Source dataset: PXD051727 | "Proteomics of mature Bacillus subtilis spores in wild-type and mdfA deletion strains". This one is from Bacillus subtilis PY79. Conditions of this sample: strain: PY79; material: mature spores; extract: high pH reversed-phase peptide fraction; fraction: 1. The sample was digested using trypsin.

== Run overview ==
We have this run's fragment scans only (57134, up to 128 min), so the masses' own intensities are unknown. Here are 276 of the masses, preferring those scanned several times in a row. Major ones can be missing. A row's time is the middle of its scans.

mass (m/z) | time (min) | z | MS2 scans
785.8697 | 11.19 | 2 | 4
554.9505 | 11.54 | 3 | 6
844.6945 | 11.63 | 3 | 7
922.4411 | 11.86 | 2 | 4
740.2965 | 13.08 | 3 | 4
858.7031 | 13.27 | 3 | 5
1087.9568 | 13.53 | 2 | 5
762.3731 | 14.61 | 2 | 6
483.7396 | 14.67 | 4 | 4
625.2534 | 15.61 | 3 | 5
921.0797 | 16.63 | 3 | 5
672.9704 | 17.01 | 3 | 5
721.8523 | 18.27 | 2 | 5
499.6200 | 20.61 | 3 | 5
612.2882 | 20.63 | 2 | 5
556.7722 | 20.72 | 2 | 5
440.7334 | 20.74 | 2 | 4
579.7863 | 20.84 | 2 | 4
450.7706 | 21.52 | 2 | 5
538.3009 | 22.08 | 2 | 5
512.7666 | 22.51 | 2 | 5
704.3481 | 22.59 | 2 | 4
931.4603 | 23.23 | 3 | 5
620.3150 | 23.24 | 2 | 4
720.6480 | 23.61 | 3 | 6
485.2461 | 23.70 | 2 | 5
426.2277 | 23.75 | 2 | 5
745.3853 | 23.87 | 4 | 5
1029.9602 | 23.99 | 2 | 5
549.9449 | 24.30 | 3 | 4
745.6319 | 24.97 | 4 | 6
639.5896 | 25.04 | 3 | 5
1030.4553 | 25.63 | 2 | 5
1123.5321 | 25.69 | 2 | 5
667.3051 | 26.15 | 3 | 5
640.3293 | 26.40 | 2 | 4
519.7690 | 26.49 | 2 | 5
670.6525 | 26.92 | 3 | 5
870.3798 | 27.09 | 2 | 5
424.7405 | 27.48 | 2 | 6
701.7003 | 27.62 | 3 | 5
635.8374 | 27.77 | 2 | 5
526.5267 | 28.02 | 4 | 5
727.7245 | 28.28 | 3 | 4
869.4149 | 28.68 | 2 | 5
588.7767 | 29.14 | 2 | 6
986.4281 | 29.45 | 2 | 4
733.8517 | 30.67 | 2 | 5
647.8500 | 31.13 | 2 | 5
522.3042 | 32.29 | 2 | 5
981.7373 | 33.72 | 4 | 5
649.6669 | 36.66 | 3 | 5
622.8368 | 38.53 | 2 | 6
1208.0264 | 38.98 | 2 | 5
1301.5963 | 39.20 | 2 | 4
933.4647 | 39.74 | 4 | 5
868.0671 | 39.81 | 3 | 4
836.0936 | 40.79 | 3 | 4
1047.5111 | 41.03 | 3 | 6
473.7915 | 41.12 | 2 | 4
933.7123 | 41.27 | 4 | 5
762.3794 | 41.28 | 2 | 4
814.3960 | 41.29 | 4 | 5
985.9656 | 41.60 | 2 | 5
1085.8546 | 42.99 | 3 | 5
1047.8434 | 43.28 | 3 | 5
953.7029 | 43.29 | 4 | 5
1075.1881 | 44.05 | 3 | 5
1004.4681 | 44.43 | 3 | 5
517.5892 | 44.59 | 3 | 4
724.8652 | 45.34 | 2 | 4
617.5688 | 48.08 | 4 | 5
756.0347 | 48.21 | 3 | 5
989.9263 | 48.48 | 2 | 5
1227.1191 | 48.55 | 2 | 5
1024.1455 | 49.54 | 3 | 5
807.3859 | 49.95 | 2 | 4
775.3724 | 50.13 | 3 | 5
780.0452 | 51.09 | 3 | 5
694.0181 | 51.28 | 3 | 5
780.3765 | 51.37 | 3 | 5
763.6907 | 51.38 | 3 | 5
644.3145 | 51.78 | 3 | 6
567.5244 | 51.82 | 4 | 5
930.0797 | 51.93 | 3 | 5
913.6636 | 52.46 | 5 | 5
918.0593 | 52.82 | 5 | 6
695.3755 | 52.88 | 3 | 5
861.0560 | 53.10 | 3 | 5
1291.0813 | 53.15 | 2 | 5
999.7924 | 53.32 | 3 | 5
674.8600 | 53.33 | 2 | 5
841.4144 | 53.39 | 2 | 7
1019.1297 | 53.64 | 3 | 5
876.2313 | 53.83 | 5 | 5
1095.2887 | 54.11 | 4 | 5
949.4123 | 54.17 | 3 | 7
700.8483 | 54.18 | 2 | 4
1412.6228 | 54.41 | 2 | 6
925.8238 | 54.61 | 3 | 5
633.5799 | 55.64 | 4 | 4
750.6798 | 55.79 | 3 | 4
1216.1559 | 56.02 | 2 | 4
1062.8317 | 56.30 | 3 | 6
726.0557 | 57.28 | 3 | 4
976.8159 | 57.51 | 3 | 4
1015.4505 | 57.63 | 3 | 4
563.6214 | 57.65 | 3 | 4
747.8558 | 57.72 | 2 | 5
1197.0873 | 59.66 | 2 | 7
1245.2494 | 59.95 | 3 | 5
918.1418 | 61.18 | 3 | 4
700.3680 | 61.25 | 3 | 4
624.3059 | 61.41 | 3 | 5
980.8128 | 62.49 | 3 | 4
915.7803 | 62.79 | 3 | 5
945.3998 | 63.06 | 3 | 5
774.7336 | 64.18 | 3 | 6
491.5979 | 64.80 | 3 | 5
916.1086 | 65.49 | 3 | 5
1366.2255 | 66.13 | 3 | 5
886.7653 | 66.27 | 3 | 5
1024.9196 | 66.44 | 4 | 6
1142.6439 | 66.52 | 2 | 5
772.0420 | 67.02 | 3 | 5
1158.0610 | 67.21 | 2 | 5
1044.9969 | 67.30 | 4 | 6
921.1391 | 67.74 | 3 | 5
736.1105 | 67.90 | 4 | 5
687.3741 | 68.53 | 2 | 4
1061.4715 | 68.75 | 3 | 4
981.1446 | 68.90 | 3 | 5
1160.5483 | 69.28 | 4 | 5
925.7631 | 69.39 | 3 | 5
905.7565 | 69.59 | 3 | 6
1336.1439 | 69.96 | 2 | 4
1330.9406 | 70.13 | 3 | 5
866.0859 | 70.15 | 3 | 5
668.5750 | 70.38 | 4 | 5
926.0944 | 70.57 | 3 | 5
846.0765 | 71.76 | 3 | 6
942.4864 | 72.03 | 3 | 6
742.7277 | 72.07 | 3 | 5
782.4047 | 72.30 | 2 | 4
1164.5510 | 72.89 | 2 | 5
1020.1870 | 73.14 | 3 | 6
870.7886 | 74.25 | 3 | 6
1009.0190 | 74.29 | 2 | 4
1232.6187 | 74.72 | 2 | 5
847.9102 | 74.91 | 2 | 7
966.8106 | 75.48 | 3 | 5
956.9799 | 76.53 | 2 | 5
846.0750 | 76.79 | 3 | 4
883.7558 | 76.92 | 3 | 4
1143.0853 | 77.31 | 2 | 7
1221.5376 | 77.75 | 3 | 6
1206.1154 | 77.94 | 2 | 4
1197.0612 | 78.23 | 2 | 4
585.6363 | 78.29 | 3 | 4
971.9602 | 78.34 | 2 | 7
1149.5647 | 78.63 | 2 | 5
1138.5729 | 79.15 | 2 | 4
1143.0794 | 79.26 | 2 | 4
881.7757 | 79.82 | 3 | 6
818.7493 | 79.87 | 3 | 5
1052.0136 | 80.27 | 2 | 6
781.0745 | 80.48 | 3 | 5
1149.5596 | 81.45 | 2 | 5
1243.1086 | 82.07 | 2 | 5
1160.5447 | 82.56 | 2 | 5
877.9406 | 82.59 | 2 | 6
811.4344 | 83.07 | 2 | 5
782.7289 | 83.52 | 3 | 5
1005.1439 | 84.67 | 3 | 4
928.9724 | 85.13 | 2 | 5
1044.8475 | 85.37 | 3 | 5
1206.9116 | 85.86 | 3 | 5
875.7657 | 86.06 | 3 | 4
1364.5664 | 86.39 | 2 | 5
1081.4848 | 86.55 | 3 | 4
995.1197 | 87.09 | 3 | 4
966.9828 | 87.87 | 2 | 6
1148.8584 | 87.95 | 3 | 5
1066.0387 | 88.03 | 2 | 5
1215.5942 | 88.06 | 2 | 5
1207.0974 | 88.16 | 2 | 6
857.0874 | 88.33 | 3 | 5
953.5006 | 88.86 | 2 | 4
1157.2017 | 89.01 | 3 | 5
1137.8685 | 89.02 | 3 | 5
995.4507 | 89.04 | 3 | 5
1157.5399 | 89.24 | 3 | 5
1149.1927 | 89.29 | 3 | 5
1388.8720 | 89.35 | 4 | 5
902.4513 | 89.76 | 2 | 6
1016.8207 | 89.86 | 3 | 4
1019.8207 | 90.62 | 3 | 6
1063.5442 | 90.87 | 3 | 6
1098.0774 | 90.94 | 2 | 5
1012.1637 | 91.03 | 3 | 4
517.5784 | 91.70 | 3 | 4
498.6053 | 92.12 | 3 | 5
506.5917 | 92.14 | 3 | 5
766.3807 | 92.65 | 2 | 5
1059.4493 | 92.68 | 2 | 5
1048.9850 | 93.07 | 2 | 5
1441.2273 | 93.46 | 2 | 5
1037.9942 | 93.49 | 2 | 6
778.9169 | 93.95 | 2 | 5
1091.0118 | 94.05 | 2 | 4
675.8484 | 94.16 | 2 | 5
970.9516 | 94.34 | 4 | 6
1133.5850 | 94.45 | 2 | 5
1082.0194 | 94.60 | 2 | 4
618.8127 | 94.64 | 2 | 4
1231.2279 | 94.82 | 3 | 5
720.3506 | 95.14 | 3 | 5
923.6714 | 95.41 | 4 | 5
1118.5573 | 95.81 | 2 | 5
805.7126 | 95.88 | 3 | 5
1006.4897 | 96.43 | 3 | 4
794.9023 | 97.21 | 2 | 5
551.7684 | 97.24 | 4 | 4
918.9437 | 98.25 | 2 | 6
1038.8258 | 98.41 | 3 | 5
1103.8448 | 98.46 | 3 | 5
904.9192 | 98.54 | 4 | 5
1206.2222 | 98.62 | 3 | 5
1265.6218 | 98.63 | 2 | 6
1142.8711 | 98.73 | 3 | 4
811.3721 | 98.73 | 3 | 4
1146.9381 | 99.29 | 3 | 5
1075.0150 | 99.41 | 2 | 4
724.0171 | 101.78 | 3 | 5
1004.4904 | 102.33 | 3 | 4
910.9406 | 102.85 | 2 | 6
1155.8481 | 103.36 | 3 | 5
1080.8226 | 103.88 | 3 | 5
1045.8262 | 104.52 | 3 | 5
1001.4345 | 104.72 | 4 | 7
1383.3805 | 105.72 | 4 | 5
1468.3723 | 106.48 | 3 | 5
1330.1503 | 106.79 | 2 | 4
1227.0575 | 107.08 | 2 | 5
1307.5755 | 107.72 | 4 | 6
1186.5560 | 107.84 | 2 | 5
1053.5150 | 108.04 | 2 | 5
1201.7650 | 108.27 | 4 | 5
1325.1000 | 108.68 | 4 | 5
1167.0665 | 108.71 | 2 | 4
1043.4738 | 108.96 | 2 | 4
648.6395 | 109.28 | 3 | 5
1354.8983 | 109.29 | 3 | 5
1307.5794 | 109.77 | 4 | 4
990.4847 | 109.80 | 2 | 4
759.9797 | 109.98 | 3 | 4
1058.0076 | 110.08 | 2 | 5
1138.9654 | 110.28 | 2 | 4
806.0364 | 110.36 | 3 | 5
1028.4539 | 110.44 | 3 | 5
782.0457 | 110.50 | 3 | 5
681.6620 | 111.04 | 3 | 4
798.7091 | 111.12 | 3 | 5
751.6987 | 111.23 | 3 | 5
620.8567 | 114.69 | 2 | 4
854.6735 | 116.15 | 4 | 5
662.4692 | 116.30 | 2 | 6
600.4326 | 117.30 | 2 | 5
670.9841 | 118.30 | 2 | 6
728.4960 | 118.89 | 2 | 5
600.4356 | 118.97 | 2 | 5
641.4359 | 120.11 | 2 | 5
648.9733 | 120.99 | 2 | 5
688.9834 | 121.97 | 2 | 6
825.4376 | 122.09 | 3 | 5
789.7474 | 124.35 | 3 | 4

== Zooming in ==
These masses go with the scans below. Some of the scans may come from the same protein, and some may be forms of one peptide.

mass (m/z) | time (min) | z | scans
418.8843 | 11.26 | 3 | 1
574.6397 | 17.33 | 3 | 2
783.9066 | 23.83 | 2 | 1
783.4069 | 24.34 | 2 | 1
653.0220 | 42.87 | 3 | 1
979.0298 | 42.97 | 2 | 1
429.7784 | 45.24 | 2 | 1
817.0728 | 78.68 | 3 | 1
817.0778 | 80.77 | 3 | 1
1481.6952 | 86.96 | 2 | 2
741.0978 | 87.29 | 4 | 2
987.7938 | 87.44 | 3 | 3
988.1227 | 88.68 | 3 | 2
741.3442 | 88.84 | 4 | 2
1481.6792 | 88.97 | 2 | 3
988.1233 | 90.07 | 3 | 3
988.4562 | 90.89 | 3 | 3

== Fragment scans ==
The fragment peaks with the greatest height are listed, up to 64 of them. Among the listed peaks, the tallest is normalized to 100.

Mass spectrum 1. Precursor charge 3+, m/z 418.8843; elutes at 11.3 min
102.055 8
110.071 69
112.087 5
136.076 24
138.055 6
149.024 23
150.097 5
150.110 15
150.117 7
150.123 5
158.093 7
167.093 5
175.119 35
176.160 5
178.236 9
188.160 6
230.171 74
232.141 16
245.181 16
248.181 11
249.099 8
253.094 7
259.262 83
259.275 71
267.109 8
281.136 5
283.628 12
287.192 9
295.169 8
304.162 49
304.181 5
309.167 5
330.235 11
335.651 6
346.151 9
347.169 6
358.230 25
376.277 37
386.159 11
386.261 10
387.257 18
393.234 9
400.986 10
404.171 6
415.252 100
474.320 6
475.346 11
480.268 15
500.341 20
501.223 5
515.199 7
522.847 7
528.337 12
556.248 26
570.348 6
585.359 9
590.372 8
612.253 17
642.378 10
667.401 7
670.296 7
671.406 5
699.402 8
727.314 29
Leading candidate: (tmt)-GAGLGGGHDER
Probability correct: 0.99
Matched peaks: 102.055 is imm E, 110.071 is imm H, 112.087 is imm R-NH3, 158.093 is y1-NH3, 175.119 is y1, 230.171 is intact tag, 287.192 is b1, 304.162 is y2, 330.235 is a2, 335.651 is y6 2+, 358.230 is b2, 387.257 is a3, 415.252 is b3, 500.341 is a4, 528.337 is b4, 556.248 is y4, 585.359 is b5, 642.378 is b6, 670.296 is y6, 671.406 is a7, 699.402 is b7, 727.314 is y7

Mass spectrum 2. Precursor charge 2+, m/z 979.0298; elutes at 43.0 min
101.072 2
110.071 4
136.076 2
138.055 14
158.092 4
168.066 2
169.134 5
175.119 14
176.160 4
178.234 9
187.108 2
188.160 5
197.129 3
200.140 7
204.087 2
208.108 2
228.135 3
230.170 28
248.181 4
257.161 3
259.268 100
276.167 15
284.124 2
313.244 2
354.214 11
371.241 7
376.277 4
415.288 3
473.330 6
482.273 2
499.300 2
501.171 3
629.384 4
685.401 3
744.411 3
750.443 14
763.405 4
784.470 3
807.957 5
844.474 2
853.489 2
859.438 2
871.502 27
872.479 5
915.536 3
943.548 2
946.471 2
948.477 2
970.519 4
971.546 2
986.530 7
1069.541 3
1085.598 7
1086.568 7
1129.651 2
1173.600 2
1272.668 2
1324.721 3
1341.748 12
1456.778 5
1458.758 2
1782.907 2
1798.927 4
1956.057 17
Leading candidate: NLDDGK(tmt)VDSVSVQPVR
Probability correct: 0.99
Matched peaks: 101.072 is imm Q, 158.092 is y1-NH3, 175.119 is y1, 200.140 is a2, 228.135 is b2, 230.170 is intact tag, 257.161 is y2-NH3, 354.214 is y3-NH3, 371.241 is y3, 482.273 is y4-NH3, 499.300 is y4, 629.384 is int(DGK(tmt)V), 685.401 is y6, 750.443 is y12 2+, 784.470 is y7, 807.957 is y13 2+, 844.474 is a6, 853.489 is y8-H2O, 871.502 is y8, 872.479 is b6, 943.548 is a7, 970.519 is prec-NH3 2+, 971.546 is b7, 986.530 is y9, 1069.541 is b8-NH3, 1085.598 is y10, 1086.568 is b8, 1173.600 is b9, 1272.668 is b10, 1458.758 is b12

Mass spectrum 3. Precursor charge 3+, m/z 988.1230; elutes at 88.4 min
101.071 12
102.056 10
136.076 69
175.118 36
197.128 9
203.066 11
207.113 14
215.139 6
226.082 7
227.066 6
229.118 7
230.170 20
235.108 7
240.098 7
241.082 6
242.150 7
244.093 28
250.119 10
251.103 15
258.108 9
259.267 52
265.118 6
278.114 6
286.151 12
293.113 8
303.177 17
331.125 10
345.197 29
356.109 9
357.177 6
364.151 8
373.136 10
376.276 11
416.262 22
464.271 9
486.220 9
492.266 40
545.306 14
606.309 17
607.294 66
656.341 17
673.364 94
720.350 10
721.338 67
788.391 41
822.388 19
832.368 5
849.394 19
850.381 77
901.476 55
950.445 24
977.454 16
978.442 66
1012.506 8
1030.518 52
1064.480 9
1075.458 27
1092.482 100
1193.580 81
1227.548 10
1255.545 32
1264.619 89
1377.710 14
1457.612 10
Leading candidate: (tmt)-DFNN(deam)EQNYSDQIAYEIDQEIQR
Probability correct: 0.50
Other possibilities: (tmt)-DFN(deam)NEQNYSDQIAYEIDQEIQR 0.50
Matched peaks (first sequence): 101.071 is imm Q, 102.056 is imm E, 136.076 is imm Y, 175.118 is y1, 203.066 is int(SD), 207.113 is int(AY-CO), 229.118 is int(ID), 230.170 is intact tag, 235.108 is int(AY), 240.098 is int(EQ-H2O), 242.150 is int(QI), 244.093 is int(DQ), 250.119 is int(NY-CO), 251.103 is int(YS), 258.108 is int(EQ), 265.118 is int(YE-CO), 278.114 is int(NY), 286.151 is y2-NH3, 293.113 is int(YE), 303.177 is y2, 331.125 is int(SDQ), 345.197 is b1, 357.177 is int(DQI), 364.151 is int(AYE), 373.136 is int(N(deam)EQ), 416.262 is y3, 464.271 is a2, 486.220 is int(EIDQ), 492.266 is b2, 545.306 is y4, 606.309 is b3, 656.341 is y5-NH3, 673.364 is y5, 721.338 is b4, 788.391 is y6, 822.388 is a5, 832.368 is b5-H2O, 850.381 is b5, 901.476 is y7, 950.445 is a6, 978.442 is b6, 1012.506 is y8-H2O, 1030.518 is y8, 1064.480 is a7, 1075.458 is b7-NH3, 1092.482 is b7, 1193.580 is y9, 1227.548 is y20-NH3 2+, 1255.545 is b8, 1264.619 is y10, 1377.710 is y11, 1457.612 is b10

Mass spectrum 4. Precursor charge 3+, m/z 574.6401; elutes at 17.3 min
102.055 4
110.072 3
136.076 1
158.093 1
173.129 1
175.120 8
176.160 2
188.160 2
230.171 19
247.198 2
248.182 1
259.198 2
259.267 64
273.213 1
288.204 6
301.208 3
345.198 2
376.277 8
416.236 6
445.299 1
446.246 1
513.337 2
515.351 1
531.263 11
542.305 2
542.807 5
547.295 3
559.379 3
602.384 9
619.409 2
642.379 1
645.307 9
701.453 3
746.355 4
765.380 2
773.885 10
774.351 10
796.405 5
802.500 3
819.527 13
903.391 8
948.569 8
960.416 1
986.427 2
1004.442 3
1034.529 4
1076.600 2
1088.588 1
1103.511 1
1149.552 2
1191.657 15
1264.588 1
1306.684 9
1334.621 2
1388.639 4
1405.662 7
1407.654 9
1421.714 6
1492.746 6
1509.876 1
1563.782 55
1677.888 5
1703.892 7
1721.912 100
Leading candidate: (tmt)-ADDNEETVSK(tmt)R
Probability correct: 0.99
Matched peaks: 102.055 is imm E, 158.093 is y1-NH3, 175.120 is y1, 230.171 is intact tag, 273.213 is a1, 301.208 is b1, 416.236 is b2, 515.351 is y2-NH3, 531.263 is b3, 602.384 is y3-NH3, 619.409 is y3, 645.307 is b4, 701.453 is y4-NH3, 746.355 is a5, 774.351 is b5, 802.500 is y5-NH3, 819.527 is y5, 903.391 is b6, 948.569 is y6, 986.427 is b7-H2O, 1004.442 is b7, 1103.511 is b8, 1191.657 is y8, 1306.684 is y9, 1421.714 is y10, 1721.912 is prec

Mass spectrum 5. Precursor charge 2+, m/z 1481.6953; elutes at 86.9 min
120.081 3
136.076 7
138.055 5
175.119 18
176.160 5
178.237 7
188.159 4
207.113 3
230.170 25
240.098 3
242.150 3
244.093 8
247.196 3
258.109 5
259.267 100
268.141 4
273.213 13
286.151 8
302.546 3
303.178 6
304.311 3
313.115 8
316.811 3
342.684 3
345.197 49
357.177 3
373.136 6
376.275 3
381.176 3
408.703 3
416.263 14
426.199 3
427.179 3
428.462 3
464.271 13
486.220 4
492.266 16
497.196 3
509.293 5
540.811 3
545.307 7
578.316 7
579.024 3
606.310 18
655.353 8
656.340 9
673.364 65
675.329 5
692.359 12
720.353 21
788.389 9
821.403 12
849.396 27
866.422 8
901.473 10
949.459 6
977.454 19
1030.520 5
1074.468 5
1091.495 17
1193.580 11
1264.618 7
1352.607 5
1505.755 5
Leading candidate: (tmt)-DFNNEQNYSDQIAYEIDQEIQR as its M+1 isotope
Probability correct: 0.99
Matched peaks: 120.081 is imm F, 136.076 is imm Y, 175.119 is y1, 230.170 is intact tag, 240.098 is int(EQ-H2O), 242.150 is int(QI), 244.093 is int(NE), 258.109 is int(EQ), 286.151 is y2-NH3, 303.178 is y2, 345.197 is b1, 357.177 is int(DQI), 373.136 is int(DQE), 416.263 is y3, 464.271 is a2, 486.220 is int(EIDQ), 492.266 is b2, 545.307 is y4, 578.316 is a3, 606.310 is b3, 655.353 is y5-H2O, 656.340 is y5-NH3, 673.364 is y5, 692.359 is a4, 720.353 is b4, 788.389 is y6, 821.403 is a5, 849.396 is b5, 901.473 is y7, 949.459 is a6, 977.454 is b6, 1030.520 is y8, 1074.468 is b7-NH3, 1091.495 is b7, 1193.580 is y9, 1264.618 is y10, 1505.755 is y12

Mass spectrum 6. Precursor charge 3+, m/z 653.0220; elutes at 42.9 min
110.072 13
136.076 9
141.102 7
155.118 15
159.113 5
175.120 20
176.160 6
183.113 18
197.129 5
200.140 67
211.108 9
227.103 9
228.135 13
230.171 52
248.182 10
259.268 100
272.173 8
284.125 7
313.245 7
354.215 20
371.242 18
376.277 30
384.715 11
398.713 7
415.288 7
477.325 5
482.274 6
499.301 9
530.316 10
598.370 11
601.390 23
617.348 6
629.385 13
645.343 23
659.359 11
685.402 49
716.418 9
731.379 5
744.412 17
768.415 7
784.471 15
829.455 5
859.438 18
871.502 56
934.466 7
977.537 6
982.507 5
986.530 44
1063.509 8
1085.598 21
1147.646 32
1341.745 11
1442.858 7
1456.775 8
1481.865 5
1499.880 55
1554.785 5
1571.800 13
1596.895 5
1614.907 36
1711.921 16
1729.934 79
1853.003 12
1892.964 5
Same neutral mass as scan 2, in a different charge state and at about the same time. The peaks in common include scan 2's y1, y3, y4, y6, y7, y8, y9 and y10.
Leading candidate: NLDDGK(tmt)VDSVSVQPVR
Probability correct: 0.99
Matched peaks: 175.120 is y1, 197.129 is int(PV), 200.140 is a2, 211.108 is b2-NH3, 228.135 is b2, 230.171 is intact tag, 354.215 is y3-NH3, 371.242 is y3, 415.288 is int(GK(tmt)), 482.274 is y4-NH3, 499.301 is y4, 530.316 is int(DGK(tmt)), 598.370 is y5, 629.385 is int(DGK(tmt)V), 645.343 is int(DDGK(tmt)), 685.402 is y6, 784.471 is y7, 871.502 is y8, 986.530 is y9, 1085.598 is y10, 1442.858 is y11, 1481.865 is y12-H2O, 1499.880 is y12, 1596.895 is y13-H2O, 1614.907 is y13, 1711.921 is y14-H2O, 1729.934 is y14

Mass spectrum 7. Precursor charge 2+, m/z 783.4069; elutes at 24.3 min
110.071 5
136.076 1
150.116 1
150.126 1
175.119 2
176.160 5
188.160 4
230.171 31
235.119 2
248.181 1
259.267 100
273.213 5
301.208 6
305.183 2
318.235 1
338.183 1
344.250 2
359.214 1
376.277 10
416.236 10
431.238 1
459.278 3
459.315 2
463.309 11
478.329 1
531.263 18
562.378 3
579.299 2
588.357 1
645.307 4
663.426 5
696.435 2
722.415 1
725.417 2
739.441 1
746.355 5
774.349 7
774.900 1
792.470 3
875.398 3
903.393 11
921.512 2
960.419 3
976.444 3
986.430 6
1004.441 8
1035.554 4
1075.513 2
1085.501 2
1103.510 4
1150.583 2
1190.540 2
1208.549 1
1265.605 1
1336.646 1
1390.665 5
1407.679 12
Relative to scan 4, this peptide measures about 156.10 Da lighter. Shared peaks include scan 4's b1, b2, b3, b4, b5, b6, b7 and b8. Shifted by that mass: that scan's y3 to 463.309 (y2 here), y5 to 663.426 (y4 here), y6 to 792.470 (y5 here), y8 to 1035.554 (y7 here), y9 to 1150.583 (y8 here).
Leading candidate: (tmt)-ADDNEETVSK(tmt)
Probability correct: 0.99
Matched peaks: 230.171 is intact tag, 273.213 is a1, 301.208 is b1, 376.277 is y1, 416.236 is b2, 463.309 is y2, 531.263 is b3, 562.378 is y3, 645.307 is b4, 663.426 is y4, 746.355 is a5, 774.349 is b5, 774.900 is prec-NH3 2+, 792.470 is y5, 875.398 is a6, 903.393 is b6, 921.512 is y6, 976.444 is a7, 986.430 is b7-H2O, 1004.441 is b7, 1035.554 is y7, 1075.513 is a8, 1085.501 is b8-H2O, 1103.510 is b8, 1150.583 is y8, 1190.540 is b9, 1265.605 is y9

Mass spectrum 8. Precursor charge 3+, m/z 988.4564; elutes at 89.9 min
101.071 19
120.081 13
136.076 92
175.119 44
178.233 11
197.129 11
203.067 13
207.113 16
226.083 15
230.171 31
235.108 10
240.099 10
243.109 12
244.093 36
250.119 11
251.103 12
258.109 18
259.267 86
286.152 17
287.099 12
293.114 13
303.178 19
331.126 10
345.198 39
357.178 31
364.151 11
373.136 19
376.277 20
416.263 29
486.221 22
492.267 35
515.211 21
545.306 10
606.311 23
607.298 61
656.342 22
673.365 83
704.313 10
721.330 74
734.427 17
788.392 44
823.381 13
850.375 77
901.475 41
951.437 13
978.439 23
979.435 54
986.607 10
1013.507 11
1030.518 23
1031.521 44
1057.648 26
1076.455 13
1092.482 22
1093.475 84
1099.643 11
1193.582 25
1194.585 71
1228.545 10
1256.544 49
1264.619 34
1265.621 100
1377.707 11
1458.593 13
Leading candidate: (tmt)-DFNN(deam)EQN(deam)YSDQIAYEIDQEIQR
Probability correct: 0.30
Other possibilities: (tmt)-DFN(deam)NEQNYSDQIAYEIDQEIQR as its M+1 isotope 0.25; (tmt)-DFN(deam)NEQN(deam)YSDQIAYEIDQEIQR 0.25
Matched peaks (first sequence): 101.071 is imm Q, 120.081 is imm F, 136.076 is imm Y, 175.119 is y1, 203.067 is int(SD), 207.113 is int(AY-CO), 230.171 is intact tag, 235.108 is int(AY), 240.099 is int(EQ-H2O), 244.093 is int(QN(deam)), 251.103 is int(YS), 258.109 is int(EQ), 286.152 is y2-NH3, 293.114 is int(YE), 303.178 is y2, 331.126 is int(SDQ), 345.198 is b1, 357.178 is int(DQI), 364.151 is int(AYE), 373.136 is int(N(deam)EQ), 416.263 is y3, 486.221 is int(EIDQ), 492.267 is b2, 545.306 is y4, 606.311 is b3, 656.342 is y5-NH3, 673.365 is y5, 704.313 is b4-NH3, 788.392 is y6, 850.375 is b5, 901.475 is y7, 978.439 is b6, 1030.518 is y8, 1093.475 is b7, 1193.582 is y9, 1264.619 is y10, 1377.707 is y11, 1458.593 is b10

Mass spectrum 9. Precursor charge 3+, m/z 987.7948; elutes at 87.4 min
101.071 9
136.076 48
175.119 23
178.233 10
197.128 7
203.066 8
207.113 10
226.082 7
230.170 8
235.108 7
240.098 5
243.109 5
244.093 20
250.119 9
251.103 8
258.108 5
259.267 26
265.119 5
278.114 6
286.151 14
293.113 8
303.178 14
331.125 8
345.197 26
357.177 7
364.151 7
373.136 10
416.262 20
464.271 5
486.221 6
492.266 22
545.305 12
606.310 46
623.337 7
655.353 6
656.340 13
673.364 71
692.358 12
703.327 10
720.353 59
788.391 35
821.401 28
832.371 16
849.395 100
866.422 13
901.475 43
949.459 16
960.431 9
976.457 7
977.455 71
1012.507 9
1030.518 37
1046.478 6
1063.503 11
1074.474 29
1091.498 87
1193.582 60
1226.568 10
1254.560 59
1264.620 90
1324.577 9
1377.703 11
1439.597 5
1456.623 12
Leading candidate: (tmt)-DFNNEQNYSDQIAYEIDQEIQR
Probability correct: 0.99
Matched peaks: 101.071 is imm Q, 136.076 is imm Y, 175.119 is y1, 203.066 is int(SD), 207.113 is int(AY-CO), 226.082 is int(NE-H2O), 230.170 is intact tag, 235.108 is int(AY), 240.098 is int(EQ-H2O), 243.109 is int(QN), 244.093 is int(NE), 250.119 is int(NY-CO), 251.103 is int(YS), 258.108 is int(EQ), 265.119 is int(YE-CO), 278.114 is int(NY), 286.151 is y2-NH3, 293.113 is int(YE), 303.178 is y2, 331.125 is int(SDQ), 345.197 is b1, 357.177 is int(DQI), 364.151 is int(AYE), 373.136 is int(DQE), 416.262 is y3, 464.271 is a2, 486.221 is int(EIDQ), 492.266 is b2, 545.305 is y4, 606.310 is b3, 655.353 is y5-H2O, 656.340 is y5-NH3, 673.364 is y5, 692.358 is a4, 703.327 is b4-NH3, 720.353 is b4, 788.391 is y6, 821.401 is a5, 832.371 is b5-NH3, 849.395 is b5, 901.475 is y7, 949.459 is a6, 960.431 is b6-NH3, 977.455 is b6, 1012.507 is y8-H2O, 1030.518 is y8, 1063.503 is a7, 1074.474 is b7-NH3, 1091.498 is b7, 1193.582 is y9, 1226.568 is y20-H2O 2+, 1254.560 is b8, 1264.620 is y10, 1324.577 is b9-NH3, 1377.703 is y11, 1439.597 is b10-NH3, 1456.623 is b10

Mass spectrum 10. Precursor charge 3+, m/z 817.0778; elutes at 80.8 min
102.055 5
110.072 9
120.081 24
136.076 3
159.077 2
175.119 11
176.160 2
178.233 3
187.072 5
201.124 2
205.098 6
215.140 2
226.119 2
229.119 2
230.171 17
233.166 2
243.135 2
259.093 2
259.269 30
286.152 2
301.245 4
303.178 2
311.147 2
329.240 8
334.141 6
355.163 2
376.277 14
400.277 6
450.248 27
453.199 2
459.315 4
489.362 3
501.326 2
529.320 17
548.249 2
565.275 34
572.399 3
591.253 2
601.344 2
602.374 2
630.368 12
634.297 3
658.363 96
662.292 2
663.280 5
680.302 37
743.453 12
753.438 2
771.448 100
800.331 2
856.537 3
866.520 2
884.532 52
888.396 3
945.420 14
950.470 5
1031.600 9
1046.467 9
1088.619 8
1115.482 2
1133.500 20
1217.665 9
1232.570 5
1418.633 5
Leading candidate: (tmt)-VAEEIIFGEVSTGAHN(deam)DFQR
Probability correct: 0.99
Matched peaks: 102.055 is imm E, 110.072 is imm H, 120.081 is imm F, 159.077 is int(TG), 175.119 is y1, 187.072 is int(GE), 201.124 is int(EV-CO), 205.098 is int(FG), 215.140 is int(EI-CO), 229.119 is int(EV), 230.171 is intact tag, 243.135 is int(EI), 259.093 is int(EE), 286.152 is y2-NH3, 301.245 is a1, 303.178 is y2, 329.240 is b1, 334.141 is int(FGE), 400.277 is b2, 450.248 is y3, 501.326 is a3, 529.320 is b3, 548.249 is y4-NH3, 565.275 is y4, 630.368 is a4, 658.363 is b4, 662.292 is y5-H2O, 663.280 is y5-NH3, 680.302 is y5, 743.453 is a5, 753.438 is b5-H2O, 771.448 is b5, 800.331 is y6-NH3, 856.537 is a6, 866.520 is b6-H2O, 884.532 is b6, 888.396 is y7, 945.420 is y8, 1031.600 is b7, 1046.467 is y9, 1088.619 is b8, 1115.482 is y10-H2O, 1133.500 is y10, 1217.665 is b9, 1232.570 is y11, 1418.633 is y13

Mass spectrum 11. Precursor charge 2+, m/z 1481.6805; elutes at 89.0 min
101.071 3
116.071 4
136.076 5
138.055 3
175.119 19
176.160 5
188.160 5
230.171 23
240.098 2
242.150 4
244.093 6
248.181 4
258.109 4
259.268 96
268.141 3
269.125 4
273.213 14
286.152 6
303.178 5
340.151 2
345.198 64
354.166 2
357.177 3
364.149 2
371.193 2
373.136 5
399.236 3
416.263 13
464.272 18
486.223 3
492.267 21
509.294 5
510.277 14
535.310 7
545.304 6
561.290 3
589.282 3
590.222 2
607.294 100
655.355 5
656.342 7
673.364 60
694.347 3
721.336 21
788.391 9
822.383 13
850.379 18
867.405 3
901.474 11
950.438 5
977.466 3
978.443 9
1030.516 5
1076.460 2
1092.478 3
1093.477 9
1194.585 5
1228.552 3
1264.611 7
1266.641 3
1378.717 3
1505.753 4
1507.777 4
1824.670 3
Relative to scan 9, the neutral mass is about 0.98 Da heavier. The peaks in common include that scan's y2, y3, y4, y5, y6, y7, y8 and y10. Moved by the same mass: scan 9's b3 to 607.294, b4 to 721.336, b5 to 850.379, b6 to 978.443, b7 to 1092.478.
Leading candidate: (tmt)-DFN(deam)NEQNYSDQIAYEIDQEIQR
Probability correct: 0.98
Matched peaks: 101.071 is imm Q, 136.076 is imm Y, 175.119 is y1, 230.171 is intact tag, 240.098 is int(EQ-H2O), 242.150 is int(QI), 244.093 is int(NE), 258.109 is int(EQ), 286.152 is y2-NH3, 303.178 is y2, 345.198 is b1, 357.177 is int(DQI), 364.149 is int(AYE), 371.193 is int(QEI), 373.136 is int(DQE), 399.236 is y3-NH3, 416.263 is y3, 464.272 is a2, 486.223 is int(EIDQ), 492.267 is b2, 545.304 is y4, 589.282 is b3-H2O, 607.294 is b3, 655.355 is y5-H2O, 656.342 is y5-NH3, 673.364 is y5, 721.336 is b4, 788.391 is y6, 822.383 is a5, 850.379 is b5, 901.474 is y7, 950.438 is a6, 978.443 is b6, 1030.516 is y8, 1092.478 is b7, 1264.611 is y10, 1505.753 is y12

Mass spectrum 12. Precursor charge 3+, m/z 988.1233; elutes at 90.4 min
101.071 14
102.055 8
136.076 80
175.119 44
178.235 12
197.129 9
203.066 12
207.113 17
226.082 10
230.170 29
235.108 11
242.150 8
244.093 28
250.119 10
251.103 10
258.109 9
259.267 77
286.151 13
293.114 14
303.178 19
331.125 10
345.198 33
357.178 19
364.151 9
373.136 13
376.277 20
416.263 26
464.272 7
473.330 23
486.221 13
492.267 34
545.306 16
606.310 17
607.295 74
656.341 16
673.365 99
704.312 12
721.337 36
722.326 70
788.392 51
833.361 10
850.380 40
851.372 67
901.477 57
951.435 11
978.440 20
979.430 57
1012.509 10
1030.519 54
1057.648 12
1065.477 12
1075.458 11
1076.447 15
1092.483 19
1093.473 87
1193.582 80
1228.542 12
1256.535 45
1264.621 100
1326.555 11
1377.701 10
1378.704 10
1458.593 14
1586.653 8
The same neutral mass as scan 11, at another charge. Recurring here: that scan's y2, y3, y4, y5, y6, y7, y8 and y10.
Leading candidate: (tmt)-DFN(deam)NEQNYSDQIAYEIDQEIQR
Probability correct: 0.65
Other possibilities: (tmt)-DFNN(deam)EQNYSDQIAYEIDQEIQR 0.35
Matched peaks (first sequence): 101.071 is imm Q, 102.055 is imm E, 136.076 is imm Y, 175.119 is y1, 203.066 is int(SD), 207.113 is int(AY-CO), 226.082 is int(NE-H2O), 230.170 is intact tag, 235.108 is int(AY), 242.150 is int(QI), 244.093 is int(NE), 251.103 is int(YS), 258.109 is int(EQ), 286.151 is y2-NH3, 293.114 is int(YE), 303.178 is y2, 331.125 is int(SDQ), 345.198 is b1, 357.178 is int(DQI), 364.151 is int(AYE), 373.136 is int(DQE), 416.263 is y3, 464.272 is a2, 486.221 is int(EIDQ), 492.267 is b2, 545.306 is y4, 607.295 is b3, 656.341 is y5-NH3, 673.365 is y5, 704.312 is b4-NH3, 721.337 is b4, 788.392 is y6, 833.361 is b5-NH3, 850.380 is b5, 901.477 is y7, 978.440 is b6, 1012.509 is y8-H2O, 1030.519 is y8, 1075.458 is b7-NH3, 1092.483 is b7, 1193.582 is y9, 1264.621 is y10, 1377.701 is y11, 1378.704 is y11 isotope

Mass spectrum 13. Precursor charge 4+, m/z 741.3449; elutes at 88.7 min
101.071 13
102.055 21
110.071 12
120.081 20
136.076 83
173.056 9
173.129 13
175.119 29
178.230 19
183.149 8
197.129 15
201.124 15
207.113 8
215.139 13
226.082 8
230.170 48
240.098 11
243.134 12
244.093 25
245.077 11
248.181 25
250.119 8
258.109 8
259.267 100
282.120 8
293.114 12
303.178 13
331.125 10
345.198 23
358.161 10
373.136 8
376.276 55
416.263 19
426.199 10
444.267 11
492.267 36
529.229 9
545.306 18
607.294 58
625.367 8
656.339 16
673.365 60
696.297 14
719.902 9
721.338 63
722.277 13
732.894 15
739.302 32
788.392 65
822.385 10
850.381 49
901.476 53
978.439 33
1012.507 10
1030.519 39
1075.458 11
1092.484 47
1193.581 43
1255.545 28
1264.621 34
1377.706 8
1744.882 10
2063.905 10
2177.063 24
Same neutral mass as scan 11, at another charge and at about the same time. The peaks in common include that scan's y2, y3, y4, y5, y6, y7, y8 and y10.
Leading candidate: (tmt)-DFN(deam)NEQNYSDQIAYEIDQEIQR
Probability correct: 0.95
Matched peaks: 101.071 is imm Q, 102.055 is imm E, 120.081 is imm F, 136.076 is imm Y, 175.119 is y1, 215.139 is int(EI-CO), 226.082 is int(NE-H2O), 230.170 is intact tag, 240.098 is int(EQ-H2O), 243.134 is int(EI), 244.093 is int(NE), 258.109 is int(EQ), 293.114 is int(YE), 303.178 is y2, 331.125 is int(SDQ), 345.198 is b1, 358.161 is int(EID), 373.136 is int(DQE), 416.263 is y3, 492.267 is b2, 545.306 is y4, 607.294 is b3, 656.339 is y5-NH3, 673.365 is y5, 721.338 is b4, 788.392 is y6, 822.385 is a5, 850.381 is b5, 901.476 is y7, 978.439 is b6, 1012.507 is y8-H2O, 1030.519 is y8, 1075.458 is b7-NH3, 1092.484 is b7, 1193.581 is y9, 1255.545 is b8, 1264.621 is y10, 1377.706 is y11

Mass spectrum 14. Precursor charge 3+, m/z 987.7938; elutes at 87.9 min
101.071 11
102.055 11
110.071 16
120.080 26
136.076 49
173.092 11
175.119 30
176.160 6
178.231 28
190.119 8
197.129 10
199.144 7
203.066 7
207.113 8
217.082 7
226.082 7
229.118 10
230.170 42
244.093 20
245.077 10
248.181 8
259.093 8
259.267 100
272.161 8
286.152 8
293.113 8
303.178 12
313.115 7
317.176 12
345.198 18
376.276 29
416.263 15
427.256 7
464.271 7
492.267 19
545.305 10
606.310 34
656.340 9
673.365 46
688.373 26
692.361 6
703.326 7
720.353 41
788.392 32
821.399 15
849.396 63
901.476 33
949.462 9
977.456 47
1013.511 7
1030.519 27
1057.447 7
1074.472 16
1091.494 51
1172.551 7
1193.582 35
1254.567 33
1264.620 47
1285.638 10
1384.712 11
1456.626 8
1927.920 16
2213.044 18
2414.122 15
Same precursor as scan 9 and at about the same time. The peaks in common include scan 9's y3, y4, y5, y6, y7, y8, y9 and y10.
Leading candidate: (tmt)-DFNNEQNYSDQIAYEIDQEIQR
Probability correct: 0.99
Matched peaks: 101.071 is imm Q, 102.055 is imm E, 120.080 is imm F, 136.076 is imm Y, 175.119 is y1, 203.066 is int(SD), 226.082 is int(NE-H2O), 229.118 is int(ID), 230.170 is intact tag, 244.093 is int(NE), 286.152 is y2-NH3, 293.113 is int(YE), 303.178 is y2, 345.198 is b1, 416.263 is y3, 464.271 is a2, 492.267 is b2, 545.305 is y4, 606.310 is b3, 656.340 is y5-NH3, 673.365 is y5, 692.361 is a4, 703.326 is b4-NH3, 720.353 is b4, 788.392 is y6, 821.399 is a5, 849.396 is b5, 901.476 is y7, 949.462 is a6, 977.456 is b6, 1030.519 is y8, 1074.472 is b7-NH3, 1091.494 is b7, 1193.582 is y9, 1254.567 is b8, 1264.620 is y10, 1456.626 is b10

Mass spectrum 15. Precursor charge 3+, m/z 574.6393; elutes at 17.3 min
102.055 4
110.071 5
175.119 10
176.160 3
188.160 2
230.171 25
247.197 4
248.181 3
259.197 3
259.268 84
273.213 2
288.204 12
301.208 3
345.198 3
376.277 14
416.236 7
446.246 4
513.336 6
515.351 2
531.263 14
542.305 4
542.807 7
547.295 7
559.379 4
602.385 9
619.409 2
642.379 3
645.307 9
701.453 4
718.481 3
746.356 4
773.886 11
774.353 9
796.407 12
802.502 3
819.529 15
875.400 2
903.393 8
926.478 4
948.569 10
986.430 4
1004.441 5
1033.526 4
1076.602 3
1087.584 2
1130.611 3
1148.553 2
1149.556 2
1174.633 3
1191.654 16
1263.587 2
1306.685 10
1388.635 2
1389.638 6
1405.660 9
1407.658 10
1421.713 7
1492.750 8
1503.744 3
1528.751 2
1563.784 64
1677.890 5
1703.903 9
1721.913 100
The same precursor as scan 4 and at about the same time. Shared peaks include that scan's b7, y1, y3, y5, y6, y8, y9 and y10.
Leading candidate: (tmt)-ADDNEETVSK(tmt)R
Probability correct: 0.99
Matched peaks: 102.055 is imm E, 175.119 is y1, 230.171 is intact tag, 273.213 is a1, 301.208 is b1, 416.236 is b2, 515.351 is y2-NH3, 531.263 is b3, 602.385 is y3-NH3, 619.409 is y3, 645.307 is b4, 701.453 is y4-NH3, 718.481 is y4, 746.356 is a5, 774.353 is b5, 802.502 is y5-NH3, 819.529 is y5, 875.400 is a6, 903.393 is b6, 948.569 is y6, 986.430 is b7-H2O, 1004.441 is b7, 1174.633 is y8-NH3, 1191.654 is y8, 1306.685 is y9, 1421.713 is y10, 1721.913 is prec

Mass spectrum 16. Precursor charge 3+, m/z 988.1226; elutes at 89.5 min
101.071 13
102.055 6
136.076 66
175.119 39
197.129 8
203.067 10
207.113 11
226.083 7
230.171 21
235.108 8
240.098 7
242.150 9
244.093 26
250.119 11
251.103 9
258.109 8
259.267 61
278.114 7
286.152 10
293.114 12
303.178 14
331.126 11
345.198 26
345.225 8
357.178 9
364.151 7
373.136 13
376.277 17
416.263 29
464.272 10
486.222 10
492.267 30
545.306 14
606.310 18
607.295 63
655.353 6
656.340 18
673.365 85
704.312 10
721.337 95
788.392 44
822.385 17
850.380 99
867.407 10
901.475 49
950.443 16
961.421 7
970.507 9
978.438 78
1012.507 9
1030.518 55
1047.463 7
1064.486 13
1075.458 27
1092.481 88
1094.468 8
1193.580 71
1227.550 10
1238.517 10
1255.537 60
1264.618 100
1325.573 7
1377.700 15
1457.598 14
Same neutral mass as scan 11, at another charge. The peaks in common include scan 11's y2, y3, y4, y5, y6, y7, y8 and y10.
Leading candidate: (tmt)-DFN(deam)NEQNYSDQIAYEIDQEIQR
Probability correct: 0.55
Other possibilities: (tmt)-DFNN(deam)EQNYSDQIAYEIDQEIQR 0.40
Matched peaks (first sequence): 101.071 is imm Q, 102.055 is imm E, 136.076 is imm Y, 175.119 is y1, 203.067 is int(SD), 207.113 is int(AY-CO), 226.083 is int(NE-H2O), 230.171 is intact tag, 235.108 is int(AY), 240.098 is int(EQ-H2O), 242.150 is int(QI), 244.093 is int(NE), 250.119 is int(NY-CO), 251.103 is int(YS), 258.109 is int(EQ), 278.114 is int(NY), 286.152 is y2-NH3, 293.114 is int(YE), 303.178 is y2, 331.126 is int(SDQ), 345.198 is b1, 357.178 is int(DQI), 364.151 is int(AYE), 373.136 is int(DQE), 416.263 is y3, 464.272 is a2, 486.222 is int(EIDQ), 492.267 is b2, 545.306 is y4, 607.295 is b3, 655.353 is y5-H2O, 656.340 is y5-NH3, 673.365 is y5, 704.312 is b4-NH3, 721.337 is b4, 788.392 is y6, 822.385 is a5, 850.380 is b5, 901.475 is y7, 950.443 is a6, 961.421 is b6-NH3, 978.438 is b6, 1012.507 is y8-H2O, 1030.518 is y8, 1064.486 is a7, 1075.458 is b7-NH3, 1092.481 is b7, 1193.580 is y9, 1227.550 is y20-NH3 2+, 1238.517 is b8-NH3, 1255.537 is b8, 1264.618 is y10, 1377.700 is y11, 1457.598 is b10

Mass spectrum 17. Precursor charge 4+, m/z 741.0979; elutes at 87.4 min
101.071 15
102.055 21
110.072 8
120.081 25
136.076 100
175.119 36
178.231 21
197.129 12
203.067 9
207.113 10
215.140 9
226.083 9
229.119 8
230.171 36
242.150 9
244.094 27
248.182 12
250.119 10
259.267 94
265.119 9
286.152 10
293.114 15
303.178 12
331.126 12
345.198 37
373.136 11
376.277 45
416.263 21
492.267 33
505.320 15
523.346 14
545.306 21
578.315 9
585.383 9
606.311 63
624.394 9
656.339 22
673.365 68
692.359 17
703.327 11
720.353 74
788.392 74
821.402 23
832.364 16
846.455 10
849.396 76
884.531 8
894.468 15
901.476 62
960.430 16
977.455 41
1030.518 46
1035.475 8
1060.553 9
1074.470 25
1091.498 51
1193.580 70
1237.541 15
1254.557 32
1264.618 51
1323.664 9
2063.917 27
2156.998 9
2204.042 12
Same neutral mass as scan 9, at another charge and at about the same time. Recurring here: that scan's y3, y4, y5, y6, y7, y8, y9 and y10.
Leading candidate: (tmt)-DFNNEQNYSDQIAYEIDQEIQR
Probability correct: 0.99
Matched peaks: 101.071 is imm Q, 102.055 is imm E, 120.081 is imm F, 136.076 is imm Y, 175.119 is y1, 203.067 is int(SD), 226.083 is int(NE-H2O), 229.119 is int(ID), 230.171 is intact tag, 242.150 is int(QI), 244.094 is int(NE), 265.119 is int(YE-CO), 286.152 is y2-NH3, 293.114 is int(YE), 303.178 is y2, 331.126 is int(SDQ), 345.198 is b1, 373.136 is int(DQE), 416.263 is y3, 492.267 is b2, 545.306 is y4, 578.315 is a3, 606.311 is b3, 656.339 is y5-NH3, 673.365 is y5, 692.359 is a4, 703.327 is b4-NH3, 720.353 is b4, 788.392 is y6, 821.402 is a5, 832.364 is b5-NH3, 849.396 is b5, 901.476 is y7, 960.430 is b6-NH3, 977.455 is b6, 1030.518 is y8, 1074.470 is b7-NH3, 1091.498 is b7, 1193.580 is y9, 1237.541 is b8-NH3, 1254.557 is b8, 1264.618 is y10

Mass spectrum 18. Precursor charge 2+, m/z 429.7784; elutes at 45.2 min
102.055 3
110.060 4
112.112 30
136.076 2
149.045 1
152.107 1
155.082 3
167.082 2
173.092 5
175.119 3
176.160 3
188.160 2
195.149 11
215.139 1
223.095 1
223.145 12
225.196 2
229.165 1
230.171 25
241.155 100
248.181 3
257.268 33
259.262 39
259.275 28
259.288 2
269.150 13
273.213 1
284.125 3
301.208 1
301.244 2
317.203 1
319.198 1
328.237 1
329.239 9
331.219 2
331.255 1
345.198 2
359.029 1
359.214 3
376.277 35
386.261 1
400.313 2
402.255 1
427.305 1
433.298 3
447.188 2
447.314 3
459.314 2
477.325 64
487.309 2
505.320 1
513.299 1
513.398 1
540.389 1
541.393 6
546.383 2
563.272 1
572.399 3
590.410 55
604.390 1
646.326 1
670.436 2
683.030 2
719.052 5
Leading candidate: no peptide assigned

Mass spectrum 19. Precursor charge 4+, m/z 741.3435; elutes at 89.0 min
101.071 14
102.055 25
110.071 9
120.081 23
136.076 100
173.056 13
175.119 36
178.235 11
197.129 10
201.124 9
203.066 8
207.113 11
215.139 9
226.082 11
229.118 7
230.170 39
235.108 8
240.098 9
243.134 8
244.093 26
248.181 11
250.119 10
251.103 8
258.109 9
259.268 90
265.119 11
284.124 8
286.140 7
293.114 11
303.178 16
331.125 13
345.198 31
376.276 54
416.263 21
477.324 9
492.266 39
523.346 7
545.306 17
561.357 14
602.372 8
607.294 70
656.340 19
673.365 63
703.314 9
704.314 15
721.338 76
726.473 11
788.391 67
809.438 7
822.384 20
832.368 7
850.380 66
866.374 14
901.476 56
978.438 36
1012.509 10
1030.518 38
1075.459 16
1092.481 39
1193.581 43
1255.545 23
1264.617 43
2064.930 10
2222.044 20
Same neutral mass as scan 11, at another charge and at about the same time. The peaks in common include scan 11's y2, y3, y4, y5, y6, y7, y8 and y10.
Leading candidate: (tmt)-DFN(deam)NEQNYSDQIAYEIDQEIQR
Probability correct: 0.95
Matched peaks: 101.071 is imm Q, 102.055 is imm E, 120.081 is imm F, 136.076 is imm Y, 175.119 is y1, 201.124 is int(ID-CO), 203.066 is int(SD), 207.113 is int(AY-CO), 215.139 is int(EI-CO), 226.082 is int(NE-H2O), 229.118 is int(ID), 230.170 is intact tag, 235.108 is int(AY), 240.098 is int(EQ-H2O), 243.134 is int(EI), 244.093 is int(NE), 251.103 is int(YS), 258.109 is int(EQ), 265.119 is int(YE-CO), 293.114 is int(YE), 303.178 is y2, 331.125 is int(SDQ), 345.198 is b1, 416.263 is y3, 492.266 is b2, 545.306 is y4, 607.294 is b3, 656.340 is y5-NH3, 673.365 is y5, 704.314 is b4-NH3, 721.338 is b4, 788.391 is y6, 822.384 is a5, 832.368 is b5-H2O, 850.380 is b5, 901.476 is y7, 978.438 is b6, 1012.509 is y8-H2O, 1030.518 is y8, 1075.459 is b7-NH3, 1092.481 is b7, 1193.581 is y9, 1255.545 is b8, 1264.617 is y10

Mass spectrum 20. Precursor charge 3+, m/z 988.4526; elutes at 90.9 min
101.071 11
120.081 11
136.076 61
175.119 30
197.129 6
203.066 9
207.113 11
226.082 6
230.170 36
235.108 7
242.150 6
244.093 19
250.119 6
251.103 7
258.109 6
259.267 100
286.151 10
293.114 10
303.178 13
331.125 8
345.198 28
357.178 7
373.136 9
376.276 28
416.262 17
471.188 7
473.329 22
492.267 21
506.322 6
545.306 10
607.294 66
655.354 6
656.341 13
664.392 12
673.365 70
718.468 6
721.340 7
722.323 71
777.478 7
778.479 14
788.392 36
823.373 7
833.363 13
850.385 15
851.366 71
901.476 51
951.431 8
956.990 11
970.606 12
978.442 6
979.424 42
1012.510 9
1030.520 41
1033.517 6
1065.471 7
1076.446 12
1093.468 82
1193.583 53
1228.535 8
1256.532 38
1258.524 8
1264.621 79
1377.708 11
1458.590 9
Compared with scan 13, this peptide measures about 0.99 Da heavier. Shared peaks include scan 13's y4, y5, y6, y7, y8, y9, y10 and y11. Shifted by that mass: scan 13's b4 to 722.323, b5 to 851.366, b6 to 979.424, b7 to 1093.468, b8 to 1256.532.
Leading candidate: (tmt)-DFN(deam)N(deam)EQNYSDQIAYEIDQEIQR
Probability correct: 0.99
Matched peaks: 101.071 is imm Q, 120.081 is imm F, 136.076 is imm Y, 175.119 is y1, 203.066 is int(SD), 207.113 is int(AY-CO), 230.170 is intact tag, 235.108 is int(AY), 242.150 is int(QI), 244.093 is int(DQ), 251.103 is int(YS), 258.109 is int(EQ), 286.151 is y2-NH3, 293.114 is int(YE), 303.178 is y2, 331.125 is int(SDQ), 345.198 is b1, 357.178 is int(DQI), 373.136 is int(N(deam)EQ), 416.262 is y3, 492.267 is b2, 545.306 is y4, 607.294 is b3, 655.354 is y5-H2O, 656.341 is y5-NH3, 673.365 is y5, 722.323 is b4, 788.392 is y6, 823.373 is a5, 851.366 is b5, 901.476 is y7, 951.431 is a6, 979.424 is b6, 1012.510 is y8-H2O, 1030.520 is y8, 1065.471 is a7, 1076.446 is b7-NH3, 1093.468 is b7, 1193.583 is y9, 1228.535 is a8, 1256.532 is b8, 1264.621 is y10, 1377.708 is y11, 1458.590 is b10

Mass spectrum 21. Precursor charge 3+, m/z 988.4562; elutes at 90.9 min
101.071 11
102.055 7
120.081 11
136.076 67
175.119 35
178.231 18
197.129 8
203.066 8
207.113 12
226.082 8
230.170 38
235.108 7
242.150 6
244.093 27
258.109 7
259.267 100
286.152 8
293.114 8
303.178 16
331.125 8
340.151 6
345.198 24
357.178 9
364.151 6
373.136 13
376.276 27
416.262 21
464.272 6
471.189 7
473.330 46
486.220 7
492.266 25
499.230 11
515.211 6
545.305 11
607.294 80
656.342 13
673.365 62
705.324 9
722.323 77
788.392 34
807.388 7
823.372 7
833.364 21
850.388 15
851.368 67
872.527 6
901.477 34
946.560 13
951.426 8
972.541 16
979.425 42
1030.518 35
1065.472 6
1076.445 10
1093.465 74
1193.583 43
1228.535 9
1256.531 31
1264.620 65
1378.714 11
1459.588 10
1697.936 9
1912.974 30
Same precursor as scan 20 and at about the same time. Shared peaks include scan 20's y3, y4, y5, y6, y7, y8, y9 and y10.
Leading candidate: (tmt)-DFN(deam)N(deam)EQNYSDQIAYEIDQEIQR
Probability correct: 0.99
Matched peaks: 101.071 is imm Q, 102.055 is imm E, 120.081 is imm F, 136.076 is imm Y, 175.119 is y1, 203.066 is int(SD), 207.113 is int(AY-CO), 230.170 is intact tag, 235.108 is int(AY), 242.150 is int(QI), 244.093 is int(DQ), 258.109 is int(EQ), 286.152 is y2-NH3, 293.114 is int(YE), 303.178 is y2, 331.125 is int(SDQ), 345.198 is b1, 357.178 is int(DQI), 364.151 is int(AYE), 373.136 is int(N(deam)EQ), 416.262 is y3, 464.272 is a2, 486.220 is int(EIDQ), 492.266 is b2, 545.305 is y4, 607.294 is b3, 656.342 is y5-NH3, 673.365 is y5, 722.323 is b4, 788.392 is y6, 823.372 is a5, 851.368 is b5, 901.477 is y7, 951.426 is a6, 979.425 is b6, 1030.518 is y8, 1065.472 is a7, 1076.445 is b7-NH3, 1093.465 is b7, 1193.583 is y9, 1228.535 is a8, 1256.531 is b8, 1264.620 is y10

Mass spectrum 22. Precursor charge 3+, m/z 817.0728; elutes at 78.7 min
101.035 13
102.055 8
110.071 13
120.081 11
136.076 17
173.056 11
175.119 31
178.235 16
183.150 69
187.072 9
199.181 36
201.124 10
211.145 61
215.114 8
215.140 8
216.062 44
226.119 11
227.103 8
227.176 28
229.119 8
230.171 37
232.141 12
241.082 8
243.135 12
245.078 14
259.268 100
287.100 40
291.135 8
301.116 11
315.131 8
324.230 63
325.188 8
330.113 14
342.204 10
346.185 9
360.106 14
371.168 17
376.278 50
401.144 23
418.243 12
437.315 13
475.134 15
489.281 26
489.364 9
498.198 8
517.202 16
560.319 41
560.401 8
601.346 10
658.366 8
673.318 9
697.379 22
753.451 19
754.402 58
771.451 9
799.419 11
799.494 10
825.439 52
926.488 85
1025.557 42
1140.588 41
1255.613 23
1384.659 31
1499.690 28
Leading candidate: no confident match

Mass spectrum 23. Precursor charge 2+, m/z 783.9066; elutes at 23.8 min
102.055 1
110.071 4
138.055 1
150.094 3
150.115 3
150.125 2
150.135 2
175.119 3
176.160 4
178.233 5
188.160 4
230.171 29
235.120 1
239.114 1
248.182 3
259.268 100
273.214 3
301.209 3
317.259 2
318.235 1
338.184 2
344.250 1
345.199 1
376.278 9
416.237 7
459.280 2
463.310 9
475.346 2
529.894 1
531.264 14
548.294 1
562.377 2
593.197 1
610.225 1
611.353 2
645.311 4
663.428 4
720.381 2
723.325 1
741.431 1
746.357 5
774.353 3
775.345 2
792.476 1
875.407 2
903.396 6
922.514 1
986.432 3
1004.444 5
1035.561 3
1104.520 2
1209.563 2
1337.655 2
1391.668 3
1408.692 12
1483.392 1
Leading candidate: (tmt)-ADDNEETVSK(tmt) as its M+1 isotope
Probability correct: 0.99
Matched peaks: 102.055 is imm E, 230.171 is intact tag, 273.214 is a1, 301.209 is b1, 376.278 is y1, 416.237 is b2, 463.310 is y2, 531.264 is b3, 562.377 is y3, 645.311 is b4, 663.428 is y4, 746.357 is a5, 774.353 is b5, 792.476 is y5, 903.396 is b6, 986.432 is b7-H2O, 1004.444 is b7, 1035.561 is y7

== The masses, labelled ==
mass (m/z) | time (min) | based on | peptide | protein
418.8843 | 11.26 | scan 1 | (tmt)-GAGLGGGHDER | ftsH
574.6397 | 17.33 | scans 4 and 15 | (tmt)-ADDNEETVSK(tmt)R | adk
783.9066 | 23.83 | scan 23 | (tmt)-ADDNEETVSK(tmt) as its M+1 isotope | adk
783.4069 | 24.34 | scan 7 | (tmt)-ADDNEETVSK(tmt) | adk
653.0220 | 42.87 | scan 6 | NLDDGK(tmt)VDSVSVQPVR | ftsH
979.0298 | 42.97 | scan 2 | NLDDGK(tmt)VDSVSVQPVR | ftsH
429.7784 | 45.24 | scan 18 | unlabelled | -
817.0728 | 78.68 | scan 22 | unlabelled | -
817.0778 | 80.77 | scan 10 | (tmt)-VAEEIIFGEVSTGAHN(deam)DFQR | ftsH
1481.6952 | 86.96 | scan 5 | (tmt)-DFNNEQNYSDQIAYEIDQEIQR as its M+1 isotope | ftsH
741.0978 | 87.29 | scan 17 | (tmt)-DFNNEQNYSDQIAYEIDQEIQR | ftsH
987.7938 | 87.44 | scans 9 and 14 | (tmt)-DFNNEQNYSDQIAYEIDQEIQR | ftsH
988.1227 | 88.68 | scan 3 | (tmt)-DFNN(deam)EQNYSDQIAYEIDQEIQR (site uncertain) | ftsH
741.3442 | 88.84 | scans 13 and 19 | (tmt)-DFN(deam)NEQNYSDQIAYEIDQEIQR | ftsH
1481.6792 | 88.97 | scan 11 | (tmt)-DFN(deam)NEQNYSDQIAYEIDQEIQR | ftsH
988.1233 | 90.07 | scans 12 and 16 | (tmt)-DFN(deam)NEQNYSDQIAYEIDQEIQR (site uncertain) | ftsH
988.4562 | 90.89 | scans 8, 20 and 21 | (tmt)-DFN(deam)N(deam)EQNYSDQIAYEIDQEIQR | ftsH

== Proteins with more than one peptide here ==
- Scans 1, 2, 3, 5, 6, 8, 9, 10, 11, 12, 13, 14, 16, 17, 19, 20 and 21: 4 peptides of ATP-dependent zinc metalloprotease FtsH (ftsH, P37476). These scans cover residues 43-58, 270-280, 483-502 and 538-559 of its 637 residues.
- Scans 4, 7, 15 and 23: 2 peptides of Adenylate kinase (adk, P16304). These scans cover residues 161-171 of its 217 residues.